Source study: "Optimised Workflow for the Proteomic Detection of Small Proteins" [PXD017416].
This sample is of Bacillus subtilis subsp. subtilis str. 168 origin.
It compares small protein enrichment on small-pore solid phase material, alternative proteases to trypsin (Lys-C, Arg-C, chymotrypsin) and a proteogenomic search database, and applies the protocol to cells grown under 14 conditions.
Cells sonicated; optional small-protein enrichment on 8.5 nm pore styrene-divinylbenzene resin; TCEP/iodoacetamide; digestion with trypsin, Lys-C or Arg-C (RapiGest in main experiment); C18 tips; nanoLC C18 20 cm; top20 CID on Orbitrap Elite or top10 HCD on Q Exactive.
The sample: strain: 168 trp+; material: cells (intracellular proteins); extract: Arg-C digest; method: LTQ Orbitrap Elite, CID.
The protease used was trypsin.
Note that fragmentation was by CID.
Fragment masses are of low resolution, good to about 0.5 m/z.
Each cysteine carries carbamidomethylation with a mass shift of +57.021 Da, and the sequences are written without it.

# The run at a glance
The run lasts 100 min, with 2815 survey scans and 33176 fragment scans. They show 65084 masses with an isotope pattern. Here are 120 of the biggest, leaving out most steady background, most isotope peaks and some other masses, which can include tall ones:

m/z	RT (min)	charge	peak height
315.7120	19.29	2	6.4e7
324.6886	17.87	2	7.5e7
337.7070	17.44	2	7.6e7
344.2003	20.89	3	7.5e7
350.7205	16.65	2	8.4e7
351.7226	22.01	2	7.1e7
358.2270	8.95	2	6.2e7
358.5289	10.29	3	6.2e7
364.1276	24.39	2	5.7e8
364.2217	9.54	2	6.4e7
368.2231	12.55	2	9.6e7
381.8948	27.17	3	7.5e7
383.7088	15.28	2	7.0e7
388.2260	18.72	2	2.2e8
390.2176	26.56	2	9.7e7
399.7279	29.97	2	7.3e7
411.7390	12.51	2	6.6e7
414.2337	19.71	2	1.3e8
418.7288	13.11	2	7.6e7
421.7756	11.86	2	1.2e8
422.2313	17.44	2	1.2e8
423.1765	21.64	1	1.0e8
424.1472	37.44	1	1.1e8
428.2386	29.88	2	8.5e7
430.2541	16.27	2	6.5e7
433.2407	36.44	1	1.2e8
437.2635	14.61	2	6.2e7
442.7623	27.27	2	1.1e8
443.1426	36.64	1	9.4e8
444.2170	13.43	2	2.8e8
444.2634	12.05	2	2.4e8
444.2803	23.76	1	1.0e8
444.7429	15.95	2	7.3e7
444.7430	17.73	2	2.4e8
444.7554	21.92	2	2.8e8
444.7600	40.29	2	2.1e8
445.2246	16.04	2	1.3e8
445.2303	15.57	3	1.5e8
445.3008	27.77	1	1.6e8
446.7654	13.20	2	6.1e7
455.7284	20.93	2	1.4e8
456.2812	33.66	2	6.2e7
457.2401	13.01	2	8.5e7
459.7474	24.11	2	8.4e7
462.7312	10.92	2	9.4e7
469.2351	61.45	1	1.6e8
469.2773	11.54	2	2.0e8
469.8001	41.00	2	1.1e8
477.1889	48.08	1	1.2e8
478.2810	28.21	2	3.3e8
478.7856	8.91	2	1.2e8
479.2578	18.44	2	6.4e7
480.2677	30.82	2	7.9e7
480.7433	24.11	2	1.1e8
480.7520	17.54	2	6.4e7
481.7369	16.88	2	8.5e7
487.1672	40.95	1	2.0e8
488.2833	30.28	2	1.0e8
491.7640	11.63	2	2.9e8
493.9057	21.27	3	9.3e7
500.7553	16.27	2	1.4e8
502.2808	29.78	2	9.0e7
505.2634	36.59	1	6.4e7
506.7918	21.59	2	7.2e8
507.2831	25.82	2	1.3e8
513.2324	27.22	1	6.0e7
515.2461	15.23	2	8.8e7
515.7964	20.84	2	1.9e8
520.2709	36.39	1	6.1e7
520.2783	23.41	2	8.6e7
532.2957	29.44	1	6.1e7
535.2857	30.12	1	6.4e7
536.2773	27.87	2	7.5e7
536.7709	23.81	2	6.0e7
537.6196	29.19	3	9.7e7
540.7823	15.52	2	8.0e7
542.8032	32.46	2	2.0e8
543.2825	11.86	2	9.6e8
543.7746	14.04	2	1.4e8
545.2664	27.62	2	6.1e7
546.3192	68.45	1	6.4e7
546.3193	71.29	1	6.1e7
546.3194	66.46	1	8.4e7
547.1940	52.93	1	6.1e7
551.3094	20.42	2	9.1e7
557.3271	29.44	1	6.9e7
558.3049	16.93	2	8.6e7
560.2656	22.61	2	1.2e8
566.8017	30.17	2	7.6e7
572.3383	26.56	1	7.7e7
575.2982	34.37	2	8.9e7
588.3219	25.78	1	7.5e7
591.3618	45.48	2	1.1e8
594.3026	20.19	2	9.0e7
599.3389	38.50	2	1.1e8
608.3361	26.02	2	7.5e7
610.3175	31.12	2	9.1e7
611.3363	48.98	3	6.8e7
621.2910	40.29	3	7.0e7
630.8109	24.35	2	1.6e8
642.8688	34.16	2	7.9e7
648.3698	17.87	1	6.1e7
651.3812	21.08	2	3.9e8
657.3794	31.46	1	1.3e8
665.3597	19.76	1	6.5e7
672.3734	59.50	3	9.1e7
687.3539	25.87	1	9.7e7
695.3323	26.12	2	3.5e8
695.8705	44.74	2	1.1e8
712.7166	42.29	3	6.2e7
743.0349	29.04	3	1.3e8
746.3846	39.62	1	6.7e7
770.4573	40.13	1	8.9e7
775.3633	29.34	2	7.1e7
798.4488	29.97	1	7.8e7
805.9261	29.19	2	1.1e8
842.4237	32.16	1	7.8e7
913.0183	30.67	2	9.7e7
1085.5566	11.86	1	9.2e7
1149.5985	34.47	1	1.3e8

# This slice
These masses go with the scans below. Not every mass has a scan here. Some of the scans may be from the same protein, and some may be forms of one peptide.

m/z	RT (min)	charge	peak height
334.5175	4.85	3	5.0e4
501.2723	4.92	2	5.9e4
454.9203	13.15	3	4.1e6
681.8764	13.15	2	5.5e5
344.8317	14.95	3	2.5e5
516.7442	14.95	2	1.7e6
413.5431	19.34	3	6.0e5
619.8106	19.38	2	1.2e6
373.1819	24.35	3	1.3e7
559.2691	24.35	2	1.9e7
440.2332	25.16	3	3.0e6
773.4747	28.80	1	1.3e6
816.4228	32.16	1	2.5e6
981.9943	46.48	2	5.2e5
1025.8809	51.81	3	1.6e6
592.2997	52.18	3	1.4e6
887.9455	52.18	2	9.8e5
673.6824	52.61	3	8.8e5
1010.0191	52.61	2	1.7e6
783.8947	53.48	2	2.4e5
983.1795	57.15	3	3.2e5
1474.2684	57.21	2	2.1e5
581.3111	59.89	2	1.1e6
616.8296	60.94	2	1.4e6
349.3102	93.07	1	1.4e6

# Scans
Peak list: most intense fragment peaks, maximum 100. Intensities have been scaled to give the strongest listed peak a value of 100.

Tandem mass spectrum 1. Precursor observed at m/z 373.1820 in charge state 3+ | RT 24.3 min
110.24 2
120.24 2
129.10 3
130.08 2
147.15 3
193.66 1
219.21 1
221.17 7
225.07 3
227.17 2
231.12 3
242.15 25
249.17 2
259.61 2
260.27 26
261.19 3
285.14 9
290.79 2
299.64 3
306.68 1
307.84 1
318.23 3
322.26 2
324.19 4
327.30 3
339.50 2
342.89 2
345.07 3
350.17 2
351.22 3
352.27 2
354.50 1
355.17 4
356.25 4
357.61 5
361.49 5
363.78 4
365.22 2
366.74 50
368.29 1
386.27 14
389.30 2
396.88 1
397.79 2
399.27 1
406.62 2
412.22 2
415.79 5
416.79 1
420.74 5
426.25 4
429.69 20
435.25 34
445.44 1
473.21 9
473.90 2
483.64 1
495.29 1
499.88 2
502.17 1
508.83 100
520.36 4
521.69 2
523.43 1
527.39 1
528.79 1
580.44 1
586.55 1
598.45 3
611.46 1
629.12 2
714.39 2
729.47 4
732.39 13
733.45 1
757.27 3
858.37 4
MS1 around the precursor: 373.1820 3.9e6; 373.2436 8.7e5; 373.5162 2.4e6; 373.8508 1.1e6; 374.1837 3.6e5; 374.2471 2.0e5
Annotation: 120.24 (immonium F); 147.15 (y1); 221.17 (a2); 242.15 (b4 2+); 249.17 (b2); 260.27 (y2); 318.23 (y5 2+); 365.22 (b6 2+); 366.74 (y6 2+); 386.27 (b3); 389.30 (y3); 429.69 (b7 2+); 435.25 (y7 2+); 508.83 (y8 2+); 520.36 (y4); 598.45 (b5); 729.47 (b6); 732.39 (y6); 733.45 (y6 iso1); 858.37 (b7)
Leading candidate: TFHPDMEIK (99%)

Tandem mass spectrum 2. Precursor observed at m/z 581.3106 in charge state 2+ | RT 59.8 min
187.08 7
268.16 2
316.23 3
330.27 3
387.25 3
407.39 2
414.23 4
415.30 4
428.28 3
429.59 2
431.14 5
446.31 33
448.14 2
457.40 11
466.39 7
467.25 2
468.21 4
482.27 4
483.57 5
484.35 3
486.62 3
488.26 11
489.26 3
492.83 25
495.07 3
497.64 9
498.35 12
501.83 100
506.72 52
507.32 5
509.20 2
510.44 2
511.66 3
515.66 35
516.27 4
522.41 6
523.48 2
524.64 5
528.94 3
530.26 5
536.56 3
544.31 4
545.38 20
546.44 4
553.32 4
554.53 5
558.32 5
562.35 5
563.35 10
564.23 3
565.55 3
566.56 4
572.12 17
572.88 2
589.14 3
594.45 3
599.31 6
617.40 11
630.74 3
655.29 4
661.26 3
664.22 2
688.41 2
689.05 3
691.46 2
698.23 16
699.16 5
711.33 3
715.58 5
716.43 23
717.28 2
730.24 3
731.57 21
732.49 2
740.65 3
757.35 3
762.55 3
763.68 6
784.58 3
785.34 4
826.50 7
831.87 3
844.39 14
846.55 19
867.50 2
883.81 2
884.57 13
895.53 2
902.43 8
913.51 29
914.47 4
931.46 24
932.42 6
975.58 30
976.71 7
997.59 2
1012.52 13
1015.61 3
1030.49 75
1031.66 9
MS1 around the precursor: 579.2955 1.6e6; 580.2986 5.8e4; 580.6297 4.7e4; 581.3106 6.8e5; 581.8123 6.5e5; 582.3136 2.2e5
Annotation: 187.08 (b2); 316.23 (b3); 428.28 (y4-H2O); 431.14 (b4); 446.31 (y4); 488.26 (y8 2+); 515.66 (b9 2+); 545.38 (y5); 546.44 (y5 iso1); 572.12 (parent-H2O 2+); 599.31 (b5-H2O); 617.40 (b5); 698.23 (b6-H2O); 699.16 (b6-H2O iso1); 716.43 (b6); 717.28 (b6 iso1); 731.57 (y6); 732.49 (y6 iso1); 826.50 (b7-H2O); 844.39 (b7); 846.55 (y7); 913.51 (b8-H2O); 931.46 (b8); 932.42 (b8 iso1); 975.58 (y8); 976.71 (y8 iso1); 1012.52 (b9-H2O); 1030.49 (b9); 1031.66 (b9 iso1)
Leading candidate: SVEDWVKSVL (99%)

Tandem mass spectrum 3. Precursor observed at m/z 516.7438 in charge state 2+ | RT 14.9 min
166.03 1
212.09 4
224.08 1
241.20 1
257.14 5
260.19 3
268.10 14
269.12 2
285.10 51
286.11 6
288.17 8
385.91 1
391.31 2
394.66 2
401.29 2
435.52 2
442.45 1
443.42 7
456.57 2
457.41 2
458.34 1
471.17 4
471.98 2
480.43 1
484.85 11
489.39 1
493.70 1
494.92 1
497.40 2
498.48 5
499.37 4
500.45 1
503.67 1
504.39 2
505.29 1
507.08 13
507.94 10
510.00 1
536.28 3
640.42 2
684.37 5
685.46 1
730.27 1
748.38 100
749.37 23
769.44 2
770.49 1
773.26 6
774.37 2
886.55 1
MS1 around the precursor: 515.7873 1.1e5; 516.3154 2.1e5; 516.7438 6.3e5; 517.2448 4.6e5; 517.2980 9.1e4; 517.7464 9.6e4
Annotation: 257.14 (a2); 260.19 (y2); 268.10 (b2-NH3); 285.10 (b2); 443.42 (y7 2+); 536.28 (y4); 748.38 (y6); 749.37 (y6 iso1); 773.26 (b6); 774.37 (b6 iso1)
Leading candidate: FHPDM(+15.99)EIK (95%)

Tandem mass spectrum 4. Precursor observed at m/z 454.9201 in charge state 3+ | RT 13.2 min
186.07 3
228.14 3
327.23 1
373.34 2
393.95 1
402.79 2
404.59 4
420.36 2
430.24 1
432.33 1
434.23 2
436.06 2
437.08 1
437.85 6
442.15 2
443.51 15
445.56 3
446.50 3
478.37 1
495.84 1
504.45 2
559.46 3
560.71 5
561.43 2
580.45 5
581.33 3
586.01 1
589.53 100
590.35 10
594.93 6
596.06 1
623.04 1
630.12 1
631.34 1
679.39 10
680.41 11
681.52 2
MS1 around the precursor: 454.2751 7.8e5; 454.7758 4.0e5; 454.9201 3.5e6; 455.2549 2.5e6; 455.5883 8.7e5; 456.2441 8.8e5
Annotation: 186.07 (b2); 504.45 (y8 2+); 559.46 (y5); 580.45 (y10-H2O 2+); 589.53 (y10 2+); 594.93 (b11 2+)
Leading candidate: GKGIRYEGEVVR (99%)

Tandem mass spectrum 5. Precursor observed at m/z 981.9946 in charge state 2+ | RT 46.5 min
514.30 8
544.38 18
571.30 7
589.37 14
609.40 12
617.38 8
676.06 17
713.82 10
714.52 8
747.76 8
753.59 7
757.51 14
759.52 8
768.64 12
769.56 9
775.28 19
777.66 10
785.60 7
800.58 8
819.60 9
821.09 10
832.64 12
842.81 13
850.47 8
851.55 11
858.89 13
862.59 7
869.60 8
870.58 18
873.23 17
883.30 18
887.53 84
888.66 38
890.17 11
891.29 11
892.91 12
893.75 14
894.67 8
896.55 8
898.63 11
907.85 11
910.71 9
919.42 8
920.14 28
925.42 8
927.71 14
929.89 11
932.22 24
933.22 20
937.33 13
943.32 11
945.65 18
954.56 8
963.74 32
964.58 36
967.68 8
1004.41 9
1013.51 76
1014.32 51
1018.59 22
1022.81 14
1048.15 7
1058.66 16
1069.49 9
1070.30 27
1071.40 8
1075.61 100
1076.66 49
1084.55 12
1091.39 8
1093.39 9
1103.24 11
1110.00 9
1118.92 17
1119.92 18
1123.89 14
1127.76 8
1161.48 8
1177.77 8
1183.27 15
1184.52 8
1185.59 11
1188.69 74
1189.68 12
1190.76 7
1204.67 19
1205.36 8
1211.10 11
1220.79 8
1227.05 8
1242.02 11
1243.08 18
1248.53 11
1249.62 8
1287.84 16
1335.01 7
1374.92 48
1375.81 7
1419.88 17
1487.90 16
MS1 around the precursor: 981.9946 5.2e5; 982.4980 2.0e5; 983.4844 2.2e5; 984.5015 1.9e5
Annotation: 544.38 (y5); 571.30 (b5-H2O); 589.37 (b5); 757.51 (b7-H2O); 870.58 (b8-H2O); 887.53 (y8); 945.65 (b9); 1018.59 (y9); 1058.66 (b10-H2O); 1075.61 (y10); 1188.69 (y11); 1189.68 (y11 iso1); 1287.84 (y12); 1374.92 (y13); 1375.81 (y13 iso1); 1487.90 (y14)
Leading candidate: MDKTISVIGMPMDLGQAR (99%)

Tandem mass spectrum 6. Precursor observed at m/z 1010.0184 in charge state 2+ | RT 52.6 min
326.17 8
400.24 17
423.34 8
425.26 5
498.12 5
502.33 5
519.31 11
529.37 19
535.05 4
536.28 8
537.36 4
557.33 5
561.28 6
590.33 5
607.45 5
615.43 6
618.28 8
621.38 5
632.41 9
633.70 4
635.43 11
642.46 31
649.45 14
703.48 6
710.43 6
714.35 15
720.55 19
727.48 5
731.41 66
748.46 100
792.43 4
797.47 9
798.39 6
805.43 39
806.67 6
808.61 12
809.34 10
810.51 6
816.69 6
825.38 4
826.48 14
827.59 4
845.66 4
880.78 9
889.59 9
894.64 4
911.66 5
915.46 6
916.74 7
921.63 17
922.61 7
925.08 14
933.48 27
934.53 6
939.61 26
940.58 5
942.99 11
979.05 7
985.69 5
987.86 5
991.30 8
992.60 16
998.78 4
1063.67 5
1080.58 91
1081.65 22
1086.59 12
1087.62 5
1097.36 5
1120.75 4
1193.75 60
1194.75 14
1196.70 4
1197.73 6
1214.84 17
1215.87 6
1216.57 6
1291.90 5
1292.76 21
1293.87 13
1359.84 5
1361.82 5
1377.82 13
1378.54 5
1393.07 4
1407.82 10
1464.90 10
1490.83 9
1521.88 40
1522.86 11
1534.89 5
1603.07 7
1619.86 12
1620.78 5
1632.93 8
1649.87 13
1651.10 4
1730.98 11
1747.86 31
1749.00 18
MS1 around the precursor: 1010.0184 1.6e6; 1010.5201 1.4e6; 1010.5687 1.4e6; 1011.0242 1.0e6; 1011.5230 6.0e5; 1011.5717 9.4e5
Annotation: 400.24 (y3); 529.37 (y4); 642.46 (y5); 710.43 (b8-NH3); 727.48 (b8); 805.43 (y6); 826.48 (b9); 827.59 (b9 iso1); 889.59 (y15 2+); 911.66 (a10); 915.46 (y7-H2O); 921.63 (b10-H2O); 925.08 (y16 2+); 933.48 (y7); 934.53 (y7 iso1); 939.61 (b10); 940.58 (b10 iso1); 1063.67 (y8-NH3); 1080.58 (y8); 1081.65 (y8 iso1); 1086.59 (b11); 1087.62 (b11 iso1); 1193.75 (y9); 1194.75 (y9 iso1); 1196.70 (b12-H2O); 1197.73 (b12-NH3); 1214.84 (b12); 1215.87 (b12 iso1); 1292.76 (y10); 1293.87 (y10 iso1); 1359.84 (b13-H2O); 1377.82 (b13); 1407.82 (y11); 1464.90 (y12); 1490.83 (b14); 1521.88 (y13); 1522.86 (y13 iso1); 1619.86 (b15); 1620.78 (b15 iso1); 1632.93 (y14-NH3); 1649.87 (y14); 1730.98 (b16-NH3); 1747.86 (b16); 1749.00 (b16 iso1)
Leading candidate: GIAQQGGDVIFQYLEQPR (99%)

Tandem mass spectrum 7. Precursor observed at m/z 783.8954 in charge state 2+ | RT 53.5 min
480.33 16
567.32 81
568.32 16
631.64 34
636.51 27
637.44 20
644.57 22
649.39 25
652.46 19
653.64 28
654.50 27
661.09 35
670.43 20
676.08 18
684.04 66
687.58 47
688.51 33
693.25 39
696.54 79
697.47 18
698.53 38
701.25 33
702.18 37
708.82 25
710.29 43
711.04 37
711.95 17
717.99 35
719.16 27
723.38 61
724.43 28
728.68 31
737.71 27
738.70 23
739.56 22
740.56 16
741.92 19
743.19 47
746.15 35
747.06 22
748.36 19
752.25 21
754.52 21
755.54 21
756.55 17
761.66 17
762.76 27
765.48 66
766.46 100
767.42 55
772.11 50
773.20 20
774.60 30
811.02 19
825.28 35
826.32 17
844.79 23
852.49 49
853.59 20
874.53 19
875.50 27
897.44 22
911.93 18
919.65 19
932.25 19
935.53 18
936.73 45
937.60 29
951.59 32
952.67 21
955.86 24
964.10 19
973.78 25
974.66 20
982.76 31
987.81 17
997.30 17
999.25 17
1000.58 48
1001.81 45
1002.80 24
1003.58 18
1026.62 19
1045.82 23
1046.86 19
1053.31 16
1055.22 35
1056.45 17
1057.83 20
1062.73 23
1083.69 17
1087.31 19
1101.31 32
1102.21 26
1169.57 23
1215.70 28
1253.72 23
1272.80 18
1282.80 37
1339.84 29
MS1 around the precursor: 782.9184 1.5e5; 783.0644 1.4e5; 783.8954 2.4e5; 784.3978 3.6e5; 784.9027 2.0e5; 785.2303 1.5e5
Annotation: 480.33 (y4); 567.32 (y5); 568.32 (y5 iso1); 649.39 (y6-NH3); 684.04 (y13 2+); 723.38 (y7); 724.43 (y7 iso1); 852.49 (y8); 853.59 (y8 iso1); 951.59 (y9); 952.67 (y9 iso1); 1000.58 (b10); 1215.70 (b12); 1253.72 (y12); 1272.80 (b13)
Leading candidate: SLLGNMVEGVSKGFE (99%)

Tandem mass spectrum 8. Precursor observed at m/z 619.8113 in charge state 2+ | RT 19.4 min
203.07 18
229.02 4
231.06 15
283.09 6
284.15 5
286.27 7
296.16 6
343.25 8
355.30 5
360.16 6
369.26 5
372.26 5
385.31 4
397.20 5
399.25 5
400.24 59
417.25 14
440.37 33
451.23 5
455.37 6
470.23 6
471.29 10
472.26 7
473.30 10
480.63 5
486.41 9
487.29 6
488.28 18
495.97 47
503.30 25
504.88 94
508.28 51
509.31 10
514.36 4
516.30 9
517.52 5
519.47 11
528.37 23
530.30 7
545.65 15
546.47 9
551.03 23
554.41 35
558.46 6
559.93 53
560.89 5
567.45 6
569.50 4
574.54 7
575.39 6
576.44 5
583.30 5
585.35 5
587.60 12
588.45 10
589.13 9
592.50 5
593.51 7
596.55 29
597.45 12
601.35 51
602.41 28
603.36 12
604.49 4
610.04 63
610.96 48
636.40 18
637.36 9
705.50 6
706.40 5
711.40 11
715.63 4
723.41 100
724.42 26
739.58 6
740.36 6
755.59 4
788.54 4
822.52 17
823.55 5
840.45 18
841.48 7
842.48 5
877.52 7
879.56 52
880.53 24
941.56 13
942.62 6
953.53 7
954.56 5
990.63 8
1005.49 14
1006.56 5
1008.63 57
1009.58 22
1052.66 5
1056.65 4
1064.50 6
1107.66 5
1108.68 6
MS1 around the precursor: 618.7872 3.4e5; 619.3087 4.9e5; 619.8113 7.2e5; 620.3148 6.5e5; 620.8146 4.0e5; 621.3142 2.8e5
Annotation: 203.07 (a2); 231.06 (b2); 286.27 (y2-H2O); 360.16 (b3); 399.25 (b4-H2O); 417.25 (b4); 440.37 (y8 2+); 451.23 (y3); 488.28 (a5); 504.88 (y9 2+); 508.28 (y4); 509.31 (y4 iso1); 516.30 (b5); 554.41 (y10 2+); 585.35 (b6-H2O); 603.36 (b6); 604.49 (b6 iso1); 636.40 (y5); 637.36 (y5 iso1); 705.50 (y6-H2O); 723.41 (y6); 724.42 (y6 iso1); 788.54 (b8); 822.52 (y7); 823.55 (y7 iso1); 879.56 (y8); 880.53 (y8 iso1); 990.63 (y9-H2O); 1008.63 (y9); 1009.58 (y9 iso1); 1064.50 (b10); 1107.66 (y10)
Leading candidate: MVEGVSKGFER (99%)

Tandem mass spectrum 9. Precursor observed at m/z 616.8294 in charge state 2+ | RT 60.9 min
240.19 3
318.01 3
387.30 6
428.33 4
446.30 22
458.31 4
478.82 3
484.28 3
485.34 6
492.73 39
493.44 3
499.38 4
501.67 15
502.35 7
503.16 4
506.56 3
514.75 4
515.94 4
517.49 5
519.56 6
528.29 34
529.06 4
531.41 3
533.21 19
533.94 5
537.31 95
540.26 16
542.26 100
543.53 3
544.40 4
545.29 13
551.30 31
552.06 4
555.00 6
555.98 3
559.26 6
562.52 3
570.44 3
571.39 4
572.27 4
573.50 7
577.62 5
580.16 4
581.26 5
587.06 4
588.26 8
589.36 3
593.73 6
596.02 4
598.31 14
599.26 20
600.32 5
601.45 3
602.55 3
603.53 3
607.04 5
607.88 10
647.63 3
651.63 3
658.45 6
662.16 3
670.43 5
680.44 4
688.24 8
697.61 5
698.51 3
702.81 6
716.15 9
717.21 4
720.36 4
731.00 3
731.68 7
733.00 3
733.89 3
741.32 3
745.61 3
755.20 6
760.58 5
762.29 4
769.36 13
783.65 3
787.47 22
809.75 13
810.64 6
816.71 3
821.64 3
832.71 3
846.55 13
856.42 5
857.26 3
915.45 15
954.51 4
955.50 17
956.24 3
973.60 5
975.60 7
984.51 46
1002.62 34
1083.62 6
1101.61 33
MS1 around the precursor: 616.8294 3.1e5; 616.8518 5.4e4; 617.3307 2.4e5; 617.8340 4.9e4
Against scan 2, the neutral mass is about 71.04 Da heavier. Shared peaks include scan 2's y4, y5, y7 and y8. Shifted by that mass: scan 2's b3 to 387.30 (b4 here), b4 to 502.35 (b5 here), b5 to 688.24 (b6 here), b6 to 787.47 (b7 here), b7 to 915.45 (b8 here).
Annotation: 240.19 (b3-H2O); 387.30 (b4); 428.33 (y4-H2O); 446.30 (y4); 484.28 (b5-H2O); 502.35 (b5); 545.29 (y5); 551.30 (b10 2+); 607.88 (parent-H2O 2+); 688.24 (b6); 769.36 (b7-H2O); 787.47 (b7); 846.55 (y7); 915.45 (b8); 975.60 (y8); 984.51 (b9-H2O); 1002.62 (b9); 1083.62 (b10-H2O); 1101.61 (b10)
Leading candidate: ASVEDWVKSVL (99%)

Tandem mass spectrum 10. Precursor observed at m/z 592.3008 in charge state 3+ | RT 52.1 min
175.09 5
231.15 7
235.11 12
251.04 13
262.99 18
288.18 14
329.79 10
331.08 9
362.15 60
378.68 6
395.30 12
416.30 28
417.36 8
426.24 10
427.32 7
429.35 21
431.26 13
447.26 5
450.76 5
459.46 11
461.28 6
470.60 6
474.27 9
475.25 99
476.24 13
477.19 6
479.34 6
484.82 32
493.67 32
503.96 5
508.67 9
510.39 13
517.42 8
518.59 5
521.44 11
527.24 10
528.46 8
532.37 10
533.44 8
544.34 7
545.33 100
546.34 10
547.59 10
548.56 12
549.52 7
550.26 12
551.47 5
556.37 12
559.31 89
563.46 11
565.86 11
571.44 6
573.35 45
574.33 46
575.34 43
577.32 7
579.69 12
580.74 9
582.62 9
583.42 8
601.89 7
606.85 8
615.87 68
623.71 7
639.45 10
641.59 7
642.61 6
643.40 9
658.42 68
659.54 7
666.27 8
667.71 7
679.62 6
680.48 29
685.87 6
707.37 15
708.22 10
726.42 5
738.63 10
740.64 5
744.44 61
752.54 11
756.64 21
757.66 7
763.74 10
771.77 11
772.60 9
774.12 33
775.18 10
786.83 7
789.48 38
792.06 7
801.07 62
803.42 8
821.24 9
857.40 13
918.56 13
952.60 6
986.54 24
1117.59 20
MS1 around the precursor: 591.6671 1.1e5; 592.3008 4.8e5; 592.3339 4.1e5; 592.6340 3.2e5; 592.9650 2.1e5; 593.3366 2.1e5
Annotation: 175.09 (y1); 288.18 (b2 or y2); 329.79 (y5 2+); 395.30 (y6 2+); 416.30 (y3); 417.36 (y3 iso1); 429.35 (b7 2+); 450.76 (y7-H2O 2+); 484.82 (b8-H2O 2+); 493.67 (b8 2+); 510.39 (y8 2+); 545.33 (y4); 546.34 (y4 iso1); 550.26 (b9-H2O 2+); 559.31 (b9 2+); 606.85 (b10-H2O 2+); 615.87 (b10 2+); 643.40 (b5); 658.42 (y5); 659.54 (y5 iso1); 680.48 (b11 2+); 744.44 (y12 2+ or b12 2+); 789.48 (y6); 792.06 (b13-H2O 2+); 801.07 (b13 2+); 857.40 (b7); 918.56 (y7); 986.54 (b8); 1117.59 (b9)
Leading candidate: MRPEEITEMIEQLR (99%)

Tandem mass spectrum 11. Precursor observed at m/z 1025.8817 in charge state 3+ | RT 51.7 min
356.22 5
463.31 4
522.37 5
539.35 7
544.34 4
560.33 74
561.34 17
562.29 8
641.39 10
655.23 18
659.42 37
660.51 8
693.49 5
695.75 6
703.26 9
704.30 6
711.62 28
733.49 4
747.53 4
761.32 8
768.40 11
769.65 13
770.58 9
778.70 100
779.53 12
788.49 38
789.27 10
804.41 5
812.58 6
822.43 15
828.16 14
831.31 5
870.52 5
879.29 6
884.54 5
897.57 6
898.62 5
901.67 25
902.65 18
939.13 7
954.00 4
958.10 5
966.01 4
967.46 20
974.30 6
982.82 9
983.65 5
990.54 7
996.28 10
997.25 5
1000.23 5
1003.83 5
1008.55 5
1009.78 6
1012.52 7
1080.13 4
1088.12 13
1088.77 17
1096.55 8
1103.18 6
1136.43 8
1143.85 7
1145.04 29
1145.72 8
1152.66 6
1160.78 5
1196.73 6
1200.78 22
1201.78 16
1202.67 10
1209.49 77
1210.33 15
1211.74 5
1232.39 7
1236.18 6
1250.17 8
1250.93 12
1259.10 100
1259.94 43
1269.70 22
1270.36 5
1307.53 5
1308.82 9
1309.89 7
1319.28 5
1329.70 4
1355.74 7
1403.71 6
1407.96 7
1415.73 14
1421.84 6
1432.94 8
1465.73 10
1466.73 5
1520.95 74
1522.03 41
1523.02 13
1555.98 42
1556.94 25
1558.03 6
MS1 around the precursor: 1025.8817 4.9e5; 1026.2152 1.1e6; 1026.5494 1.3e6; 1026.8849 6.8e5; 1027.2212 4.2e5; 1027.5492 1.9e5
Annotation: 463.31 (y4); 522.37 (b5-NH3); 539.35 (b5); 560.33 (y5); 561.34 (y5 iso1); 641.39 (y6-H2O); 655.23 (b12 2+); 659.42 (y6); 660.51 (y6 iso1); 711.62 (b13 2+); 769.65 (y14-H2O 2+); 778.70 (y14 2+); 788.49 (y7); 828.16 (y15 2+); 901.67 (y8); 902.65 (y8 iso1); 967.46 (b18 2+); 1088.12 (b20 2+); 1143.85 (y10); 1145.04 (b21 2+); 1200.78 (y11); 1201.78 (y11 iso1); 1209.49 (b22 2+); 1259.10 (b23 2+); 1308.82 (b12); 1309.89 (b12 iso1); 1329.70 (y12); 1421.84 (b13); 1465.73 (b27 2+); 1520.95 (b14); 1522.03 (b14 iso1); 1555.98 (y14); 1556.94 (y14 iso1)
Leading candidate: LVLNVGYSHPVEIVPEEGIEIEVPSQTK (99%)

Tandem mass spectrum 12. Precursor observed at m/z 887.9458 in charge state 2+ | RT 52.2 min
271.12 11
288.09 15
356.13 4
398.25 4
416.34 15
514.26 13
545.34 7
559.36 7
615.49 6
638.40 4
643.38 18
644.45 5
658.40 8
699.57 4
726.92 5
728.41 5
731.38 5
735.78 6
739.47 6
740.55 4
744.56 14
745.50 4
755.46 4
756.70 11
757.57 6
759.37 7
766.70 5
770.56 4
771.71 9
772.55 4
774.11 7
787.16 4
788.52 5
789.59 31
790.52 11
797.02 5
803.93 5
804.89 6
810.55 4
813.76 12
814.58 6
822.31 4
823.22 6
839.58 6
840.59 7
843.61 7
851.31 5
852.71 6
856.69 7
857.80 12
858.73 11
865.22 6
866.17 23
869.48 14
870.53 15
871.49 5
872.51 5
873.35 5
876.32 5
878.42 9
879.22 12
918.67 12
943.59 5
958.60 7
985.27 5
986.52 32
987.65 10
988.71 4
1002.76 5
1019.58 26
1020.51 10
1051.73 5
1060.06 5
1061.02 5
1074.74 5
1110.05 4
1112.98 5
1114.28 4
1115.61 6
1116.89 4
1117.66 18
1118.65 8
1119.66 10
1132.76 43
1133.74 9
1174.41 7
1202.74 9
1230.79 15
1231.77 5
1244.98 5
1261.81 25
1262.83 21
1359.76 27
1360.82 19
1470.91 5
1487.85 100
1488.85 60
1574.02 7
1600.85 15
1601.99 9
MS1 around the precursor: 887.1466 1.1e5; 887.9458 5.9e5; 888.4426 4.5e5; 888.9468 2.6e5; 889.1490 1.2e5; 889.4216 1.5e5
Same neutral mass as scan 10, at another charge and at about the same time. The peaks in common include scan 10's b5, b8, b9, y3, y4, y5, y6 and y7.
Annotation: 416.34 (y3); 514.26 (b4); 545.34 (y4); 615.49 (a5); 643.38 (b5); 644.45 (b5 iso1); 658.40 (y5); 728.41 (a6); 739.47 (b6-NH3); 744.56 (y12 2+ or b12 2+); 789.59 (y6); 790.52 (y6 iso1); 813.76 (y13-H2O 2+); 839.58 (b7-H2O); 840.59 (b7-NH3); 879.22 (parent-H2O 2+); 918.67 (y7); 958.60 (a8); 986.52 (b8); 987.65 (b8 iso1); 1019.58 (y8); 1020.51 (y8 iso1); 1115.61 (y9-NH3); 1117.66 (b9); 1118.65 (b9 iso1); 1132.76 (y9); 1133.74 (y9 iso1); 1202.74 (a10); 1230.79 (b10); 1231.77 (b10 iso1); 1261.81 (y10); 1262.83 (y10 iso1); 1359.76 (b11); 1360.82 (b11 iso1); 1487.85 (y12); 1488.85 (y12 iso1); 1600.85 (b13); 1601.99 (b13 iso1)
Leading candidate: MRPEEITEMIEQLR (99%)

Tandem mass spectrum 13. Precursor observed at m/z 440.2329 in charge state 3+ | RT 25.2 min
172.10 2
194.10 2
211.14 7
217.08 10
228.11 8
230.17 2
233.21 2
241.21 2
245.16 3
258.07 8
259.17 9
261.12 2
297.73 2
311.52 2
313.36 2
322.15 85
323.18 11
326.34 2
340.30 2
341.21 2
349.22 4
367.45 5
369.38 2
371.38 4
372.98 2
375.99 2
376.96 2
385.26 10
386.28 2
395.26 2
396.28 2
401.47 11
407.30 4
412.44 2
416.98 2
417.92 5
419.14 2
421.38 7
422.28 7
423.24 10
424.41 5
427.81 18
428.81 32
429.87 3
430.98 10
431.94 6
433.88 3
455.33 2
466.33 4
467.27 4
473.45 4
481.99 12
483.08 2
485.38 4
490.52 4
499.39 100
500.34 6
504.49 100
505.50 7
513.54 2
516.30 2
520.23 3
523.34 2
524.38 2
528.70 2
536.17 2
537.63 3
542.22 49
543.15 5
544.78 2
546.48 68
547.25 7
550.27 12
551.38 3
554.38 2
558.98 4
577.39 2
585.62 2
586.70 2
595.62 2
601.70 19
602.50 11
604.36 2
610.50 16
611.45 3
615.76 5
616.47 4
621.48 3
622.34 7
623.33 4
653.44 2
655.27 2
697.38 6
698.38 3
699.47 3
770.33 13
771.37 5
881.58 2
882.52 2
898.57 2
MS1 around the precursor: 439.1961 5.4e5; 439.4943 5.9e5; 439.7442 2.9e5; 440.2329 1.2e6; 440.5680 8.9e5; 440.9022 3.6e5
Annotation: 228.11 (b2); 322.15 (y2); 349.22 (y5 2+); 385.26 (b6 2+); 467.27 (b4-H2O); 481.99 (y7 2+); 485.38 (b4); 499.39 (b8 2+); 546.48 (y8 2+); 550.27 (y4); 551.38 (y4 iso1); 610.50 (y9 2+); 622.34 (b5); 623.33 (b5 iso1); 697.38 (y5); 698.38 (y5 iso1); 882.52 (b7)
Leading candidate: VQKEHFLDFR (99%)

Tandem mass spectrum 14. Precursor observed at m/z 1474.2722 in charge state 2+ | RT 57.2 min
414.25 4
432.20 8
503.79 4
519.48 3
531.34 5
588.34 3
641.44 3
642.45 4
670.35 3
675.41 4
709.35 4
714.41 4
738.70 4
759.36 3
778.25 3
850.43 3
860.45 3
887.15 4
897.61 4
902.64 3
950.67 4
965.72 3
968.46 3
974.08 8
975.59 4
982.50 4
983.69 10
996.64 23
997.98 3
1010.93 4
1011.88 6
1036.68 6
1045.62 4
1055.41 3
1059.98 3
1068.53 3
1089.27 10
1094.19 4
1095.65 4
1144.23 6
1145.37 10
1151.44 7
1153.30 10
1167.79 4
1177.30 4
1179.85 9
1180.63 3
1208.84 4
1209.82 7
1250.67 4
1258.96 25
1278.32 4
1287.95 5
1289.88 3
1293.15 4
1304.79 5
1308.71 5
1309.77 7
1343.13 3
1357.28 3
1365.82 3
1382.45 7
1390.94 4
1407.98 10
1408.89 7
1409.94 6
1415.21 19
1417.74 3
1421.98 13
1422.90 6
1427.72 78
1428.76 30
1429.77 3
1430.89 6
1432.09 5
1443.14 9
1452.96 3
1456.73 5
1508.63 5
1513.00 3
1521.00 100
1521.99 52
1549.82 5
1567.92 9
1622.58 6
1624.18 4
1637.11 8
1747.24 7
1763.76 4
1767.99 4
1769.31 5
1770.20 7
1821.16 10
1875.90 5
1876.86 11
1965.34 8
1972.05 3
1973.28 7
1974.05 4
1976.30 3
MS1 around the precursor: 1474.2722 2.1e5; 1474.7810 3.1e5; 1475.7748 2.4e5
Compared with scan 11, this peptide measures about 128.09 Da lighter. Recurring here: scan 11's b12, b13, b14 and b23 2+. Shifted by that mass: that scan's y5 to 432.20 (y4 here), y6 to 531.34 (y5 here), y14 to 1427.72 (y13 here).
Annotation: 432.20 (y4); 531.34 (y5); 642.45 (y6-H2O); 902.64 (y8); 965.72 (b9-H2O); 983.69 (b9); 1179.85 (b11); 1258.96 (b23 2+); 1308.71 (b12); 1415.21 (b26 2+); 1421.98 (b13); 1422.90 (b13 iso1); 1427.72 (y13); 1428.76 (y13 iso1); 1521.00 (b14); 1521.99 (b14 iso1); 1747.24 (b16)
Leading candidate: LVLNVGYSHPVEIVPEEGIEIEVPSQT (99%)

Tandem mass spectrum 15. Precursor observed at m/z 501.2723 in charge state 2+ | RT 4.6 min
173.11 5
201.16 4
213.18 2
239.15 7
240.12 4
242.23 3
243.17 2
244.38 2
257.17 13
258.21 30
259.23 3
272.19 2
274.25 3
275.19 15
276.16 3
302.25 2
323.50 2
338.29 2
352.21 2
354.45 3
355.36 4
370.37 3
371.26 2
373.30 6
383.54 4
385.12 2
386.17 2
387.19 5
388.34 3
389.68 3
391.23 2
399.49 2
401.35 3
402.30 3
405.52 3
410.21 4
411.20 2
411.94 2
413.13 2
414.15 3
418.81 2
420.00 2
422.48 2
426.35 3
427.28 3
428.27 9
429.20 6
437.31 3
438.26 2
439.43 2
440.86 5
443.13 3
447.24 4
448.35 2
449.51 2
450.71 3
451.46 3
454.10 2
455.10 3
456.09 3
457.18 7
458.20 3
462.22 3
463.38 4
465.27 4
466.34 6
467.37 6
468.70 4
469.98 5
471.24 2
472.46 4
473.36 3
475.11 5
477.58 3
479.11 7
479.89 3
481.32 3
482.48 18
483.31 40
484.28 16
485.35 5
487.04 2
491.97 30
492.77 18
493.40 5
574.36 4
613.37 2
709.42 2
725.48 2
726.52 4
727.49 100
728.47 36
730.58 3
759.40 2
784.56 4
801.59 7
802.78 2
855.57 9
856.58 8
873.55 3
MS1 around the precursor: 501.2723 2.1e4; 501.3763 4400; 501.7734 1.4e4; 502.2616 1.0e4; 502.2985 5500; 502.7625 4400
Annotation: 201.16 (b2); 257.17 (y2-H2O); 258.21 (y2-NH3); 275.19 (y2); 428.27 (b4); 574.36 (y5); 727.49 (b7); 728.47 (b7 iso1); 730.58 (y6); 801.59 (y7); 802.78 (y7 iso1); 855.57 (b8)
Leading candidate: TVARPSDQK (99%)

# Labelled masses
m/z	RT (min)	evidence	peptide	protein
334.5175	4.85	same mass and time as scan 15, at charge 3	TVARPSDQK	rplF
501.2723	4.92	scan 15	TVARPSDQK	rplF
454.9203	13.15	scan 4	GKGIRYEGEVVR	rplF
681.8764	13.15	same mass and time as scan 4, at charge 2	GKGIRYEGEVVR	rplF
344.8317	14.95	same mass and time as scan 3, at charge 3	FHPDM(+15.99)EIK	rplF
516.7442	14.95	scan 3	FHPDM(+15.99)EIK	rplF
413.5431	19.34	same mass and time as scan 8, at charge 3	MVEGVSKGFER	rplF
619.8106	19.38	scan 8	MVEGVSKGFER	rplF
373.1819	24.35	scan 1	TFHPDMEIK	rplF
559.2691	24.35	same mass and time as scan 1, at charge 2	TFHPDMEIK	rplF
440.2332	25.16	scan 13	VQKEHFLDFR	ykzS
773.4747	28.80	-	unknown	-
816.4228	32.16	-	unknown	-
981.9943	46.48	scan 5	MDKTISVIGMPMDLGQAR	rocF
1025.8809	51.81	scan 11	LVLNVGYSHPVEIVPEEGIEIEVPSQTK	rplF
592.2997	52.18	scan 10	MRPEEITEMIEQLR	ykzS
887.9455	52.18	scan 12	MRPEEITEMIEQLR	ykzS
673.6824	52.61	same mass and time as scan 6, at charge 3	GIAQQGGDVIFQYLEQPR	ykzS
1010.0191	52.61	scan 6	GIAQQGGDVIFQYLEQPR	ykzS
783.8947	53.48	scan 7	SLLGNMVEGVSKGFE	rplF
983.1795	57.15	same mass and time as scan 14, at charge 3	LVLNVGYSHPVEIVPEEGIEIEVPSQT	rplF
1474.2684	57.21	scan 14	LVLNVGYSHPVEIVPEEGIEIEVPSQT	rplF
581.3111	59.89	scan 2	SVEDWVKSVL	alaS
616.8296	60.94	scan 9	ASVEDWVKSVL	alaS
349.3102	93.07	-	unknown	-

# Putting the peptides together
- Scans 1, 3, 4, 7, 8, 11, 14 and 15: 8 peptides of Large ribosomal subunit protein uL6 (rplF, P46898). These scans cover residues 37-45, 52-60, 71-86, 104-131 and 160-171 of its 179 residues.
- Scans 2 and 9: 2 peptides of Alanine--tRNA ligase (alaS, O34526). These scans cover residues 868-878 of its 878 residues.
- Scans 6, 10, 12 and 13: 3 peptides of Uncharacterized protein YkzS (ykzS, C0H405). These scans cover residues 1-14, 23-32 and 46-63 of its 64 residues.